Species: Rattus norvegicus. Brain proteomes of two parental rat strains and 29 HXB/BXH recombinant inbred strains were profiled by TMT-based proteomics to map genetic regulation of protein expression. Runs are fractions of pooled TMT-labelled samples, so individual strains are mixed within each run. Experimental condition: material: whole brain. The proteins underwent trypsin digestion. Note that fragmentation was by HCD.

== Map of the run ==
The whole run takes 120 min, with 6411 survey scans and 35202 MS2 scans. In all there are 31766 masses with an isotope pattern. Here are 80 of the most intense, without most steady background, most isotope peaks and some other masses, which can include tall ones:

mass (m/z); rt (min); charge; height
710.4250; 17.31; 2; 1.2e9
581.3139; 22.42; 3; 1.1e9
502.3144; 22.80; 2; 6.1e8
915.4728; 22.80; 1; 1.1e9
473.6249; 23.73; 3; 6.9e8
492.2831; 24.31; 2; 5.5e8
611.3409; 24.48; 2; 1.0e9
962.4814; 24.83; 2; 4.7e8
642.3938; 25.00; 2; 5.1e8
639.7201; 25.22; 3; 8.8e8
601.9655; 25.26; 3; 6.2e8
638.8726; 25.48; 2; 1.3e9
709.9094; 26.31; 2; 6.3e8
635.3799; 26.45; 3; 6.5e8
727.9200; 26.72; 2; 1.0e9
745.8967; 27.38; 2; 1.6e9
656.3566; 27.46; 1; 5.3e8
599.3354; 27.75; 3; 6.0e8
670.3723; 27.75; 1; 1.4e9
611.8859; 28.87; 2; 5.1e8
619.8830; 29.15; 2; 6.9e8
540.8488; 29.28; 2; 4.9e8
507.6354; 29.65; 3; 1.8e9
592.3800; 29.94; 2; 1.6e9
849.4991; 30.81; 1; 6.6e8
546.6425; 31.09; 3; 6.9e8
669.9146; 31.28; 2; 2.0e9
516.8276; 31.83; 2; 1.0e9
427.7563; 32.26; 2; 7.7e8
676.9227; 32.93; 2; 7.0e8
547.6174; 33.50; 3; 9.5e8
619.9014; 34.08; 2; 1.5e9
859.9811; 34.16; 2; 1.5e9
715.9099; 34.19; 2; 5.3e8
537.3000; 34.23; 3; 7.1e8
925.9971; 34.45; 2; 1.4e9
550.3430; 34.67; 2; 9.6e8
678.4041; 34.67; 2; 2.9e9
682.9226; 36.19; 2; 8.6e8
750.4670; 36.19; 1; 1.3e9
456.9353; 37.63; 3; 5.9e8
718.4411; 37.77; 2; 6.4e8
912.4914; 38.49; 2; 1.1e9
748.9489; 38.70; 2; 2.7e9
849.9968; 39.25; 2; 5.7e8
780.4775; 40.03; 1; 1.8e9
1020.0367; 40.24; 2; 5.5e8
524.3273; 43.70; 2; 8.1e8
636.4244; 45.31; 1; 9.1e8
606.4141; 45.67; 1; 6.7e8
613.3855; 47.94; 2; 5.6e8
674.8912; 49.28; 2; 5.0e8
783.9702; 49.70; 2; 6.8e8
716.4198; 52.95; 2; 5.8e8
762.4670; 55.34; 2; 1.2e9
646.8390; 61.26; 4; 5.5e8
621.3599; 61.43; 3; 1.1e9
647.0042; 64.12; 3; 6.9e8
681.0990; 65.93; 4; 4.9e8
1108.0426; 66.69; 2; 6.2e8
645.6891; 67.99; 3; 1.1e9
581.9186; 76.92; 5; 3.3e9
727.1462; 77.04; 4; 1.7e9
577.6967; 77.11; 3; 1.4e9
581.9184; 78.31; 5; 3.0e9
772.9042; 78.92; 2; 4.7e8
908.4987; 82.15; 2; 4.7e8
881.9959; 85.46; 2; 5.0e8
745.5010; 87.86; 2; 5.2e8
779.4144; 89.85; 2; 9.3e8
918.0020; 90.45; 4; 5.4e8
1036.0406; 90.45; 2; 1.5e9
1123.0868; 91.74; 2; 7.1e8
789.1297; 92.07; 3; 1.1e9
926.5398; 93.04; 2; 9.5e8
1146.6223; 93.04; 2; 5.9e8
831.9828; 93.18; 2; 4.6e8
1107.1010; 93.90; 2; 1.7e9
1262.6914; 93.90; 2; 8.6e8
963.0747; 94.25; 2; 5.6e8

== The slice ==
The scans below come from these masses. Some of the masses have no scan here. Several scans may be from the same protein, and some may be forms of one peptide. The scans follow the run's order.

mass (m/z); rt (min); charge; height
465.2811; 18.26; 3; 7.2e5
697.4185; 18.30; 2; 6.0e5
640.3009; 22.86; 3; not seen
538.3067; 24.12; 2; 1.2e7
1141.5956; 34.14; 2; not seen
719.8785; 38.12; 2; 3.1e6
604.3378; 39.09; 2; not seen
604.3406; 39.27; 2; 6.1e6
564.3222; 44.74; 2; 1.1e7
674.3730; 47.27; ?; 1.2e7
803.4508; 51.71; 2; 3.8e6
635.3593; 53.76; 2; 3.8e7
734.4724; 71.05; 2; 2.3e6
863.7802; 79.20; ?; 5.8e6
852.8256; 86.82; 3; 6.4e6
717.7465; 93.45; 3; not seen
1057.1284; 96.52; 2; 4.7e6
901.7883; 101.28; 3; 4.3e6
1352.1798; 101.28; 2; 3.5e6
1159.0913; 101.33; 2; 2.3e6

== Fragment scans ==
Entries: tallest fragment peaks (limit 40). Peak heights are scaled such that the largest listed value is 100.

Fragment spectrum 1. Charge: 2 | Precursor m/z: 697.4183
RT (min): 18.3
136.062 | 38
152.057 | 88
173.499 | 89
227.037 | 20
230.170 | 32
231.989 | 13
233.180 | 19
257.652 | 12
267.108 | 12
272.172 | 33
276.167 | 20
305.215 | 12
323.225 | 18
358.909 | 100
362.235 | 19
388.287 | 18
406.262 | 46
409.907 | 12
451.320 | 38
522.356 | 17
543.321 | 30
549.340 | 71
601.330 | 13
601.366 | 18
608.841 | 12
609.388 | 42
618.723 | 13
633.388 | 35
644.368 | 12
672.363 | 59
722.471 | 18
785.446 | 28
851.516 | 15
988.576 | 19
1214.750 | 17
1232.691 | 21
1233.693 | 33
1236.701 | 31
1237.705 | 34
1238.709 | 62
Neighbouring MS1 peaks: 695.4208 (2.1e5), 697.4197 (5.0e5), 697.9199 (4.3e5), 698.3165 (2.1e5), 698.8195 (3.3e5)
Plausible peptides: {"(+304.21)-THEISAK(+304.21)": 0.99}
From: Heat shock protein 105 kDa (Hsph1, Q66HA8)
Interpreted peaks:
- cleaved tag, 305.215
- b(1), 406.262
- y(1), 451.320
- y(2), 522.356
- b(2), 543.321
- y(3), 609.388
- a(3), 644.368
- b(3), 672.363
- y(4), 722.471
- b(4), 785.446
- y(5), 851.516
- y(6), 988.576

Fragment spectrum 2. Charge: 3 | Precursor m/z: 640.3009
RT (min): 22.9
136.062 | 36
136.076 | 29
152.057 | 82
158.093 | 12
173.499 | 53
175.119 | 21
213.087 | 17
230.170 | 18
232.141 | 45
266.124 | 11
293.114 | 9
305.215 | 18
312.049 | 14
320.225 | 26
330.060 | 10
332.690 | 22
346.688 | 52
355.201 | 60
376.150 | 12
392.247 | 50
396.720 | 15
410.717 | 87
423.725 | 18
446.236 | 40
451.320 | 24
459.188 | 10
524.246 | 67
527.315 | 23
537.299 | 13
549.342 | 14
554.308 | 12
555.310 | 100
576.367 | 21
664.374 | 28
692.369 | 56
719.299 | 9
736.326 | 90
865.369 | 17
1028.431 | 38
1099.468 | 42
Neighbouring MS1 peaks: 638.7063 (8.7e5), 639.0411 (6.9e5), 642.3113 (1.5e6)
Plausible peptides: {"(+304.21)-SYHQAYEPDYEGR": 0.99}
From: Tight junction protein 2 (Tjp2, A0ABK0LFN1)
Interpreted peaks:
- immonium Y, 136.076
- y(1)-17, 158.093
- y(1), 175.119
- int. PD, 213.087
- y(2), 232.141
- int. HQ, 266.124
- int. YE, 293.114
- cleaved tag, 305.215
- b(3)^2, 346.688
- int. PDY, 376.150
- b(1), 392.247
- b(4)^2, 410.717
- b(5)^2, 446.236
- y(4), 524.246
- a(2), 527.315
- b(2)-18, 537.299
- b(2), 555.310
- a(3), 664.374
- b(3), 692.369
- y(6)-17, 719.299
- y(6), 736.326
- y(7), 865.369
- y(8), 1028.431
- y(9), 1099.468

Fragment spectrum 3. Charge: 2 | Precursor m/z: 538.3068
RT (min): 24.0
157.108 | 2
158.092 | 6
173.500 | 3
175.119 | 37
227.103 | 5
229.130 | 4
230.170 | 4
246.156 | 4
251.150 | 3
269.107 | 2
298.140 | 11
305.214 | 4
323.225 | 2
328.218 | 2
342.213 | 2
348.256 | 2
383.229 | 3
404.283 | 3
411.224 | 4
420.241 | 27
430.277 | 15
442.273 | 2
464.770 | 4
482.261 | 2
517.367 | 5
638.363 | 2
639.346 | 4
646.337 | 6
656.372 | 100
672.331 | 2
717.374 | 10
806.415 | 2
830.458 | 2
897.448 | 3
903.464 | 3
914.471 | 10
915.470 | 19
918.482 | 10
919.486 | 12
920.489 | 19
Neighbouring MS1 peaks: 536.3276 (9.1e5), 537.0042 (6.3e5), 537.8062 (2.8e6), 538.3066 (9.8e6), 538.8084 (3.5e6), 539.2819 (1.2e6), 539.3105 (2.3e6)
Plausible peptides: {"(+304.21)-DPEALAR": 0.50, "(+304.21)-DPEAIAR": 0.50}
The I/L forms fit the peaks equally well.
From: DCC-interacting protein 13-beta (Appl2, B4F779)
Interpreted peaks (first sequence):
- y(1)-18, 157.108
- y(1)-17, 158.092
- y(1), 175.119
- int. PE, 227.103
- y(2)-17, 229.130
- y(2), 246.156
- int. PEA, 298.140
- cleaved tag, 305.214
- y(3)-17, 342.213
- int. PEAL, 411.224
- b(1), 420.241
- y(4), 430.277
- int. PEALA, 482.261
- y(6)-18, 638.363
- y(6)-17, 639.346
- b(3), 646.337
- y(6), 656.372
- b(4), 717.374
- b(5), 830.458

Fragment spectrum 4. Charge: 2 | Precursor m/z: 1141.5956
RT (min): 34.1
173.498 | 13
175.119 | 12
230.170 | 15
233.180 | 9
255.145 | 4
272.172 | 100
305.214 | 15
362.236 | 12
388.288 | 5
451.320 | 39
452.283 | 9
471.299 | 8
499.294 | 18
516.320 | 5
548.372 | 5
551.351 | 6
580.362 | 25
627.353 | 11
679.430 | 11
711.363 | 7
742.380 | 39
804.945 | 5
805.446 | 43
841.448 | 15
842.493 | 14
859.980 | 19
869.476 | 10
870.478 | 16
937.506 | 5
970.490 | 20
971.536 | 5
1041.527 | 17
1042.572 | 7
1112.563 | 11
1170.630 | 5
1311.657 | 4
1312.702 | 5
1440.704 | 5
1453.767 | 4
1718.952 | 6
Plausible peptides: {"(+304.21)-GHQDVEAAQAEYVEK(+304.21)": 0.99}
From: Propionyl-CoA carboxylase beta chain, mitochondrial (Pccb, A6I2G1)
Interpreted peaks:
- cleaved tag, 305.214
- b(1), 362.236
- y(1), 451.320
- a(2), 471.299
- b(2), 499.294
- y(2), 580.362
- b(3), 627.353
- y(3), 679.430
- b(4), 742.380
- b(5), 841.448
- y(4), 842.493
- b(6), 970.490
- y(5), 971.536
- b(7), 1041.527
- y(6), 1042.572
- b(8), 1112.563
- y(7), 1170.630
- b(10), 1311.657
- y(9), 1312.702
- b(11), 1440.704

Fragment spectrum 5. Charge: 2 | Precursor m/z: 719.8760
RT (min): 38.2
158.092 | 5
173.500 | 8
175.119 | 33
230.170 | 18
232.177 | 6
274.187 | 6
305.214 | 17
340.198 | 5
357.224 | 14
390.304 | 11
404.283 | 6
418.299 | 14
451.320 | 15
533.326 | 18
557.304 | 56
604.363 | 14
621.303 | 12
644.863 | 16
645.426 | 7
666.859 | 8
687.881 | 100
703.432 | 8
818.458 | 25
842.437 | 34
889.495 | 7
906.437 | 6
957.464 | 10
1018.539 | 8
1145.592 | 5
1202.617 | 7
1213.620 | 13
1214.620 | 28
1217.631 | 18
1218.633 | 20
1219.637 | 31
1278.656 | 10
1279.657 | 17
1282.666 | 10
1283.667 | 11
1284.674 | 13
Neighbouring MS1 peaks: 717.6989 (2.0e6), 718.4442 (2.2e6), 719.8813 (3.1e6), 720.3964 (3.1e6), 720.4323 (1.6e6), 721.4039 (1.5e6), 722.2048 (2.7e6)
Plausible peptides: {"(+304.21)-IDAVDAEM(+15.99)VR": 0.99}
From: Mitochondrial-processing peptidase subunit beta (Pmpcb, Q03346)
Interpreted peaks:
- y(1)-17, 158.092
- y(1), 175.119
- y(2), 274.187
- cleaved tag, 305.214
- y(3)-64, 357.224
- a(1), 390.304
- b(1), 418.299
- b(2), 533.326
- y(5)-64, 557.304
- b(3), 604.363
- y(5), 621.303
- p-64^2, 687.881
- b(4), 703.432
- b(5), 818.458
- y(8)-64, 842.437
- b(6), 889.495
- y(8), 906.437
- y(9)-64, 957.464
- b(7), 1018.539

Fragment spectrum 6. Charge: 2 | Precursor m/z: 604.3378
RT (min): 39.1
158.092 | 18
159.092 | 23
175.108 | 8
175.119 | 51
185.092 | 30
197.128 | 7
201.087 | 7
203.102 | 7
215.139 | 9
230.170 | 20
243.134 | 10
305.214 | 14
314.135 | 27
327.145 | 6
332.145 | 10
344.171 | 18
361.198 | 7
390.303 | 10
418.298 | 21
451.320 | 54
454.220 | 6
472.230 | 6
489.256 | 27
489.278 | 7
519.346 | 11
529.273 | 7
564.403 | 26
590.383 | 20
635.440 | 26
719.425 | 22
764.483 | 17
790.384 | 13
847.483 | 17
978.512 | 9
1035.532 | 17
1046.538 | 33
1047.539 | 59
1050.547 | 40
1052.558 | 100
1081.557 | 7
Plausible peptides: {"(+304.21)-LTAEQWR": 0.90}
From: Ig lambda-2 chain C region (P20767)
Interpreted peaks:
- y(1)-17, 158.092
- immonium W, 159.092
- y(1), 175.119
- cleaved tag, 305.214
- y(2)-17, 344.171
- y(2), 361.198
- a(1), 390.303
- b(1), 418.298
- y(3)-17, 472.230
- y(3), 489.256
- b(2), 519.346
- b(3), 590.383
- b(4), 719.425
- y(6), 790.384
- b(5), 847.483

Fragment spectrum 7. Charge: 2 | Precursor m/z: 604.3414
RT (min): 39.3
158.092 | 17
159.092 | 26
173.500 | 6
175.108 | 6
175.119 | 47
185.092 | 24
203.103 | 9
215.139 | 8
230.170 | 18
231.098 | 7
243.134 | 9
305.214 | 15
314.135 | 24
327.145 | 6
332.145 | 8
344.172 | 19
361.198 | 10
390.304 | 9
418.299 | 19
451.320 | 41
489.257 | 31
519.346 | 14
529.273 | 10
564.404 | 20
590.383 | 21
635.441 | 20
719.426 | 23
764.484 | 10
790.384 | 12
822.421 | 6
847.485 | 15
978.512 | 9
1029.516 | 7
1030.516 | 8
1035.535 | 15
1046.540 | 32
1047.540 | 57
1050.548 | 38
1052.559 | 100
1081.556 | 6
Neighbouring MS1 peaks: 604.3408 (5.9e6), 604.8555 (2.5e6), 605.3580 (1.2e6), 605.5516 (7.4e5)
Same precursor as scan 6 and at about the same time. Recurring here: scan 6's b(2), b(3), b(4), b(5), y(1), y(2), y(3) and y(6).
Plausible peptides: {"(+304.21)-LTAEQWR": 0.99}
From: Ig lambda-2 chain C region (P20767)
Interpreted peaks:
- y(1)-17, 158.092
- immonium W, 159.092
- y(1), 175.119
- cleaved tag, 305.214
- y(2)-17, 344.172
- y(2), 361.198
- a(1), 390.304
- b(1), 418.299
- y(3), 489.257
- b(2), 519.346
- b(3), 590.383
- b(4), 719.426
- y(6), 790.384
- b(5), 847.485

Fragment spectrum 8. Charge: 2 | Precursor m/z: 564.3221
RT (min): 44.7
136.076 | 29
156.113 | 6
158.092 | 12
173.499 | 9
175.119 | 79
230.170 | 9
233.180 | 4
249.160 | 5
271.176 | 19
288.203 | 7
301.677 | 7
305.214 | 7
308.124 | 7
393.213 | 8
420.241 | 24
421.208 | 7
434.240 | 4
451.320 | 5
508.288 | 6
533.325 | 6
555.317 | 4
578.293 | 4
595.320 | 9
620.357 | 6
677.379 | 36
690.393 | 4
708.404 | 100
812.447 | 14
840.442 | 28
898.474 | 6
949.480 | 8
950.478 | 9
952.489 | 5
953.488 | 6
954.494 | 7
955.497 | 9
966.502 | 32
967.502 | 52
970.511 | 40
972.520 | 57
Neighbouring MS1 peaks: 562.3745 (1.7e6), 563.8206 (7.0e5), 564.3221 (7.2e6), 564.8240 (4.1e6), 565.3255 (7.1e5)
Plausible peptides: {"(+304.21)-DLSGYIR": 0.99}
From: Lysozyme C-1 (Lyz1, P00697) (or a close relative)
Interpreted peaks:
- immonium Y, 136.076
- y(1)-17, 158.092
- y(1), 175.119
- y(2)-17, 271.176
- y(2), 288.203
- cleaved tag, 305.214
- int. SGY, 308.124
- b(1), 420.241
- int. LSGY, 421.208
- y(3)-17, 434.240
- y(4), 508.288
- b(2), 533.325
- p-18^2, 555.317
- y(5)-17, 578.293
- y(5), 595.320
- b(3), 620.357
- b(4), 677.379
- y(6)-18, 690.393
- y(6), 708.404
- a(5), 812.447
- b(5), 840.442

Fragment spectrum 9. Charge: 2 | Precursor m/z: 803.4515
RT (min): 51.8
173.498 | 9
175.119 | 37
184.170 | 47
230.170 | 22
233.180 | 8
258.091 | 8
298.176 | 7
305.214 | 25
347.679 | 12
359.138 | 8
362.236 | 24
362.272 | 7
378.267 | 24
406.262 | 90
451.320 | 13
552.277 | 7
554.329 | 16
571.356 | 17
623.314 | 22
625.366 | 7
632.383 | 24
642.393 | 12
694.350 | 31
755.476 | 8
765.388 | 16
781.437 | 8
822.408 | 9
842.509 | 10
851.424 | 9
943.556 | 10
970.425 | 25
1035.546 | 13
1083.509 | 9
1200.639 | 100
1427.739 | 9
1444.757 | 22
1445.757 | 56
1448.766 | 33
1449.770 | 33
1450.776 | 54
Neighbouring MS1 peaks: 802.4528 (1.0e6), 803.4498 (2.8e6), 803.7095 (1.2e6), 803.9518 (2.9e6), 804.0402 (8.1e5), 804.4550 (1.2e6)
Plausible peptides: {"(+304.21)-TPC(+57.02)TSIAPSLVR": 0.99}
From: Diacylglycerol kinase theta (Dgkq, D3ZEY4)
Interpreted peaks:
- y(1), 175.119
- int. PSL, 298.176
- cleaved tag, 305.214
- int. PC(+57.02)T, 359.138
- a(1), 378.267
- b(1), 406.262
- y(5)-17, 554.329
- y(5), 571.356
- y(6)-17, 625.366
- y(6), 642.393
- y(7), 755.476
- y(8), 842.509
- b(5), 851.424
- y(9), 943.556
- b(7), 1035.546
- y(11), 1200.639

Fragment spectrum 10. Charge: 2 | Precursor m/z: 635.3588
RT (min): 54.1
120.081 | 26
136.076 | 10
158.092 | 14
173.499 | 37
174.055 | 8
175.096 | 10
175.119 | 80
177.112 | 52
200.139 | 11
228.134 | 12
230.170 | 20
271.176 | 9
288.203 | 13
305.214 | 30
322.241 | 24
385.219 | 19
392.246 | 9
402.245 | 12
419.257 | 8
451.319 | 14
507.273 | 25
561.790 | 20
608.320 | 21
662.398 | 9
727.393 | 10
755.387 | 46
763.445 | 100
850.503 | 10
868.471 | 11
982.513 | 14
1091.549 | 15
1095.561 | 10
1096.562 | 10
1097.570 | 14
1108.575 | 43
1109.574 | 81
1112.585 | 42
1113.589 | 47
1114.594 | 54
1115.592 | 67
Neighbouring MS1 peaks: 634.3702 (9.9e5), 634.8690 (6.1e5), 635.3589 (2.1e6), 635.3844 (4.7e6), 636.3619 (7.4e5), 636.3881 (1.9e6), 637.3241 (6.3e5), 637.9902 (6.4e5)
Plausible peptides: {"(+304.21)-SDTFINLR": 0.99}
From: Calpain-2 catalytic subunit (Capn2, Q07009)
Interpreted peaks:
- immonium F, 120.081
- y(1)-17, 158.092
- y(1), 175.119
- y(2)-17, 271.176
- y(2), 288.203
- cleaved tag, 305.214
- y(3)-17, 385.219
- b(1), 392.246
- y(3), 402.245
- b(2), 507.273
- b(3), 608.320
- y(5), 662.398
- a(4), 727.393
- b(4), 755.387
- y(6), 763.445
- b(5), 868.471
- b(6), 982.513

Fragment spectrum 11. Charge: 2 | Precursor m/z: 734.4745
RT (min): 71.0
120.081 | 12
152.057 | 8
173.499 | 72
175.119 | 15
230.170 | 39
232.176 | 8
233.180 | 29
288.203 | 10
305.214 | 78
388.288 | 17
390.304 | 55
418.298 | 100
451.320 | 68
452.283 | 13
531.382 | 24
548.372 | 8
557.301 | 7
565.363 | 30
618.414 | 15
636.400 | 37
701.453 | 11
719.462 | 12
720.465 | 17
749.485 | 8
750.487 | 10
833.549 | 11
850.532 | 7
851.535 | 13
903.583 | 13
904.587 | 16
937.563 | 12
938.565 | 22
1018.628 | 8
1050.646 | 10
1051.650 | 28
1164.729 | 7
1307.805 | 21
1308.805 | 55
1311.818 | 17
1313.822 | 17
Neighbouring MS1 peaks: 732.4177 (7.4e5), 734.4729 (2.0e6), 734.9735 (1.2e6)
Plausible peptides: {"(+304.21)-IISTLANK(+304.21)": 0.99}
From: Fibronectin type III and SPRY domain containing 1-like (Fsd1l, A0A0G2JZ60)
Interpreted peaks:
- cleaved tag, 305.214
- a(1), 390.304
- b(1), 418.298
- y(1), 451.320
- b(2), 531.382
- y(2), 565.363
- b(3), 618.414
- y(3), 636.400
- b(4)-18, 701.453
- b(4), 719.462
- y(4), 749.485
- y(5), 850.532
- b(6), 903.583
- y(6), 937.563
- y(7), 1050.646

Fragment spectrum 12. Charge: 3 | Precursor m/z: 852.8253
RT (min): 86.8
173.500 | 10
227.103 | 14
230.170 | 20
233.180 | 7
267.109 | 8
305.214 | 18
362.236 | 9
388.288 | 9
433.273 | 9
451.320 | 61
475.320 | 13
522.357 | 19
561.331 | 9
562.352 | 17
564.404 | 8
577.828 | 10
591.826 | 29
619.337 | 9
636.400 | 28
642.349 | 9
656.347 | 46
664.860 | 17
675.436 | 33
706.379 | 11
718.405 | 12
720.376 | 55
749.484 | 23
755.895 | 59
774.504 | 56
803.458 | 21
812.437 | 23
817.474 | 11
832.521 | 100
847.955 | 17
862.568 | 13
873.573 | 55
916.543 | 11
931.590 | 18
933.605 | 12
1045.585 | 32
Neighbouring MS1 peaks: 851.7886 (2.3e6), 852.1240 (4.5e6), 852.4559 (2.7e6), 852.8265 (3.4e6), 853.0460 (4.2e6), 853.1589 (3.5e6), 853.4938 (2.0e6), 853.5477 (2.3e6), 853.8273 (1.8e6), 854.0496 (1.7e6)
Plausible peptides: {"(+304.21)-QQLELEHEQALAILNAK(+304.21)": 0.99}
From: RIMS-binding protein 2 (Rimbp2, Q9JIR1)
Interpreted peaks:
- int. EH, 267.109
- cleaved tag, 305.214
- b(1), 433.273
- y(1), 451.320
- y(2), 522.357
- b(2), 561.331
- b(7)^2, 591.826
- y(3), 636.400
- b(8)^2, 656.347
- b(9)^2, 720.376
- y(4), 749.484
- b(10)^2, 755.895
- b(4), 803.458
- b(11)^2, 812.437
- b(12)^2, 847.955
- y(5), 862.568
- b(5), 916.543
- y(6), 933.605
- b(6), 1045.585

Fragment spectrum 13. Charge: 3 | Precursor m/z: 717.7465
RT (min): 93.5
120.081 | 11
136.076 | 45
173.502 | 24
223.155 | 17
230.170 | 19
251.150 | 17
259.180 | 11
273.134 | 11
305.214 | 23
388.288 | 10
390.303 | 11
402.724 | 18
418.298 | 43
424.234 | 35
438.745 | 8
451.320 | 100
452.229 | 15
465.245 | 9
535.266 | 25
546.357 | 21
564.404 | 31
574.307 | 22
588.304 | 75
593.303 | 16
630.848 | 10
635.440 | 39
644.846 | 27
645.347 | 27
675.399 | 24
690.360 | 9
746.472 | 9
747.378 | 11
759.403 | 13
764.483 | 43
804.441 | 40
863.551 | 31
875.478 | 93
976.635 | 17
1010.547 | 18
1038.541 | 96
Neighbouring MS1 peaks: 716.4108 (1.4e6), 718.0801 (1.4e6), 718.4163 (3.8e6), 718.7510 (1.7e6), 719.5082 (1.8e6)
Plausible peptides: {"(+304.21)-IQEEAYHLVEAIK(+304.21)": 0.99}
From: Cytochrome P450 2J3 (Cyp2j3, P51590)
Interpreted peaks:
- immonium Y, 136.076
- int. HL-28, 223.155
- int. HL, 251.150
- cleaved tag, 305.214
- a(1), 390.303
- b(1), 418.298
- y(1), 451.320
- b(2), 546.357
- y(2), 564.404
- b(7)^2, 588.304
- y(3), 635.440
- b(8)^2, 644.846
- b(8)^2 isotope, 645.347
- b(3), 675.399
- y(4)-18, 746.472
- y(4), 764.483
- b(4), 804.441
- y(5), 863.551
- b(5), 875.478
- y(6), 976.635
- a(6), 1010.547
- b(6), 1038.541

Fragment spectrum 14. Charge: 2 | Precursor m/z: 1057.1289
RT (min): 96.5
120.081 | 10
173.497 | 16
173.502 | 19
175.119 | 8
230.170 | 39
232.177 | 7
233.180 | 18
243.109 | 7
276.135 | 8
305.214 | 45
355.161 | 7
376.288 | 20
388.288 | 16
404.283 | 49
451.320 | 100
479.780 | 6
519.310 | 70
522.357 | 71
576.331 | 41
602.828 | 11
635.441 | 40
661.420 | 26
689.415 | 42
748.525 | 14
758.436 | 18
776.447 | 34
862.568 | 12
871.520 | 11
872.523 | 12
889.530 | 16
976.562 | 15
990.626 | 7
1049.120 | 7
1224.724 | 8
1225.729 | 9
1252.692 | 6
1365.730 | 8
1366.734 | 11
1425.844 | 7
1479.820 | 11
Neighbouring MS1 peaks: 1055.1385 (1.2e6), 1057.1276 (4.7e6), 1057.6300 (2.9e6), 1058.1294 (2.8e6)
Plausible peptides: {"(+304.21)-VDGISISFQNLLAK(+304.21)": 0.99}
From: AP-3 complex subunit delta-1 (Ap3d1, F7F0K5)
Interpreted peaks:
- immonium F, 120.081
- int. QN, 243.109
- int. FQ, 276.135
- cleaved tag, 305.214
- a(1), 376.288
- b(1), 404.283
- y(1), 451.320
- b(2), 519.310
- y(2), 522.357
- b(3), 576.331
- y(3), 635.441
- a(4), 661.420
- b(4), 689.415
- y(4), 748.525
- b(5)-18, 758.436
- b(5), 776.447
- y(5), 862.568
- b(6)-18, 871.520
- b(6), 889.530
- b(7), 976.562
- y(6), 990.626
- y(8), 1224.724
- y(8) isotope, 1225.729
- b(10), 1365.730
- b(10) isotope, 1366.734

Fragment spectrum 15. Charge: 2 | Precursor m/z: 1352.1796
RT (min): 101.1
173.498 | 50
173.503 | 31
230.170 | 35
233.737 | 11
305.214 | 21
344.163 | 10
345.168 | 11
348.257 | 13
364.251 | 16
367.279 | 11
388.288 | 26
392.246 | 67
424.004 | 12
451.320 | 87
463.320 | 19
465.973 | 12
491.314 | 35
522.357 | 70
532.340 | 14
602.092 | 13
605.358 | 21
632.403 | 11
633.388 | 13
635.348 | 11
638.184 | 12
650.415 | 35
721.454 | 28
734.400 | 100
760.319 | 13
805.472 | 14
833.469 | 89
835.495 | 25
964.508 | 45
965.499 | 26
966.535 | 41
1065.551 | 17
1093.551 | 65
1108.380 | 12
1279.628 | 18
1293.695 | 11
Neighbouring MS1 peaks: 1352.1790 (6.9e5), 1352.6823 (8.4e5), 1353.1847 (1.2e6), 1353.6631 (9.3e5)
Plausible peptides: {"(+304.21)-SVNEVMEWMNNVMNAQAK(+304.21)": 0.99}
From: Heat shock protein 105 kDa (Hsph1, Q66HA8)
Interpreted peaks:
- cleaved tag, 305.214
- a(1), 364.251
- b(1), 392.246
- y(1), 451.320
- a(2), 463.320
- b(2), 491.314
- y(2), 522.357
- b(3), 605.358
- y(3)-18, 632.403
- y(3)-17, 633.388
- y(3), 650.415
- y(4), 721.454
- b(4), 734.400
- a(5), 805.472
- b(5), 833.469
- y(5), 835.495
- b(6), 964.508
- y(6), 966.535
- a(7), 1065.551
- b(7), 1093.551
- b(8), 1279.628
- y(9), 1293.695

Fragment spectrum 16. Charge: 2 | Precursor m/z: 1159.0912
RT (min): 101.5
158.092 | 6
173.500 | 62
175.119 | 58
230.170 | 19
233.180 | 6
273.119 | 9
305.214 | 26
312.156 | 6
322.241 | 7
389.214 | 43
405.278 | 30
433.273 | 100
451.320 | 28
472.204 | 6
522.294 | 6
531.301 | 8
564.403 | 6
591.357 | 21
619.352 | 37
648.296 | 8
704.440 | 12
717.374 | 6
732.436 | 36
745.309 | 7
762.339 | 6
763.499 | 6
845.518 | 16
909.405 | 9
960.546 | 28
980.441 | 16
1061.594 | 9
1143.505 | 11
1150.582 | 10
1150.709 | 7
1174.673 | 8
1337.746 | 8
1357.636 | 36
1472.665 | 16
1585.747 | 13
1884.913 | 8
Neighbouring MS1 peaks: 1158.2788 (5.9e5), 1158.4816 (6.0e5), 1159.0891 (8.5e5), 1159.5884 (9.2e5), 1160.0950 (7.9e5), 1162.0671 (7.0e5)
Plausible peptides: {"(+304.21)-QWLIDTLYAFNSGDVDR": 0.99}
From: 26S proteasome non-ATPase regulatory subunit 13 (Psmd13, B0BN93)
Interpreted peaks:
- y(1)-17, 158.092
- y(1), 175.119
- y(2)-17, 273.119
- cleaved tag, 305.214
- y(3), 389.214
- a(1), 405.278
- b(1), 433.273
- a(2), 591.357
- b(2), 619.352
- y(6), 648.296
- a(3), 704.440
- b(3), 732.436
- y(7)-17, 745.309
- y(7), 762.339
- b(4), 845.518
- y(8), 909.405
- b(5), 960.546
- y(9), 980.441
- b(6), 1061.594
- y(10), 1143.505
- p-17^2, 1150.582
- b(7), 1174.673
- b(8), 1337.746
- y(12), 1357.636
- y(13), 1472.665
- y(14), 1585.747
- y(16), 1884.913

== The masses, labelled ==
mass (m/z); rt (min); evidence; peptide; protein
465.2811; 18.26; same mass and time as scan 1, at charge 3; (+304.21)-THEISAK(+304.21); Hsph1
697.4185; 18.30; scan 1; (+304.21)-THEISAK(+304.21); Hsph1
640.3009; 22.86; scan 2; (+304.21)-SYHQAYEPDYEGR; Tjp2
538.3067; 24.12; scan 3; (+304.21)-DPEALAR (I or L uncertain); Appl2
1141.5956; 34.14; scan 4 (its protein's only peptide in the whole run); (+304.21)-GHQDVEAAQAEYVEK(+304.21); Pccb (rests on one peptide)
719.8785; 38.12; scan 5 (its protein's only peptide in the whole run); (+304.21)-IDAVDAEM(+15.99)VR; Pmpcb (rests on one peptide)
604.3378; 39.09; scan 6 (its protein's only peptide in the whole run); (+304.21)-LTAEQWR; Ig lambda-2 chain C region (P20767) (rests on one peptide)
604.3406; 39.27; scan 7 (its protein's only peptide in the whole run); (+304.21)-LTAEQWR; Ig lambda-2 chain C region (P20767) (rests on one peptide)
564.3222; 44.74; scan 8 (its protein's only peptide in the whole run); (+304.21)-DLSGYIR; Lyz1 (or a close relative) (rests on one peptide)
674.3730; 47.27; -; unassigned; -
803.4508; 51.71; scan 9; (+304.21)-TPC(+57.02)TSIAPSLVR; Dgkq
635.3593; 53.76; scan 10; (+304.21)-SDTFINLR; Capn2
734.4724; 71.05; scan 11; (+304.21)-IISTLANK(+304.21); Fsd1l
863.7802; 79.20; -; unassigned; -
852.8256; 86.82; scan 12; (+304.21)-QQLELEHEQALAILNAK(+304.21); Rimbp2
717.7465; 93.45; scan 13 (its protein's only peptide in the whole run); (+304.21)-IQEEAYHLVEAIK(+304.21); Cyp2j3 (rests on one peptide)
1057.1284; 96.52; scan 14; (+304.21)-VDGISISFQNLLAK(+304.21); Ap3d1
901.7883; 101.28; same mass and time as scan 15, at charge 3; (+304.21)-SVNEVMEWMNNVMNAQAK(+304.21); Hsph1
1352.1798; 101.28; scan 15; (+304.21)-SVNEVMEWMNNVMNAQAK(+304.21); Hsph1
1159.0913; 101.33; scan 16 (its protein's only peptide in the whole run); (+304.21)-QWLIDTLYAFNSGDVDR; Psmd13 (rests on one peptide)

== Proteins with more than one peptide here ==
- Scans 1 and 15: 2 peptides of Heat shock protein 105 kDa (Hsph1, Q66HA8). These scans cover residues 755-772 and 783-789 of its 858 residues.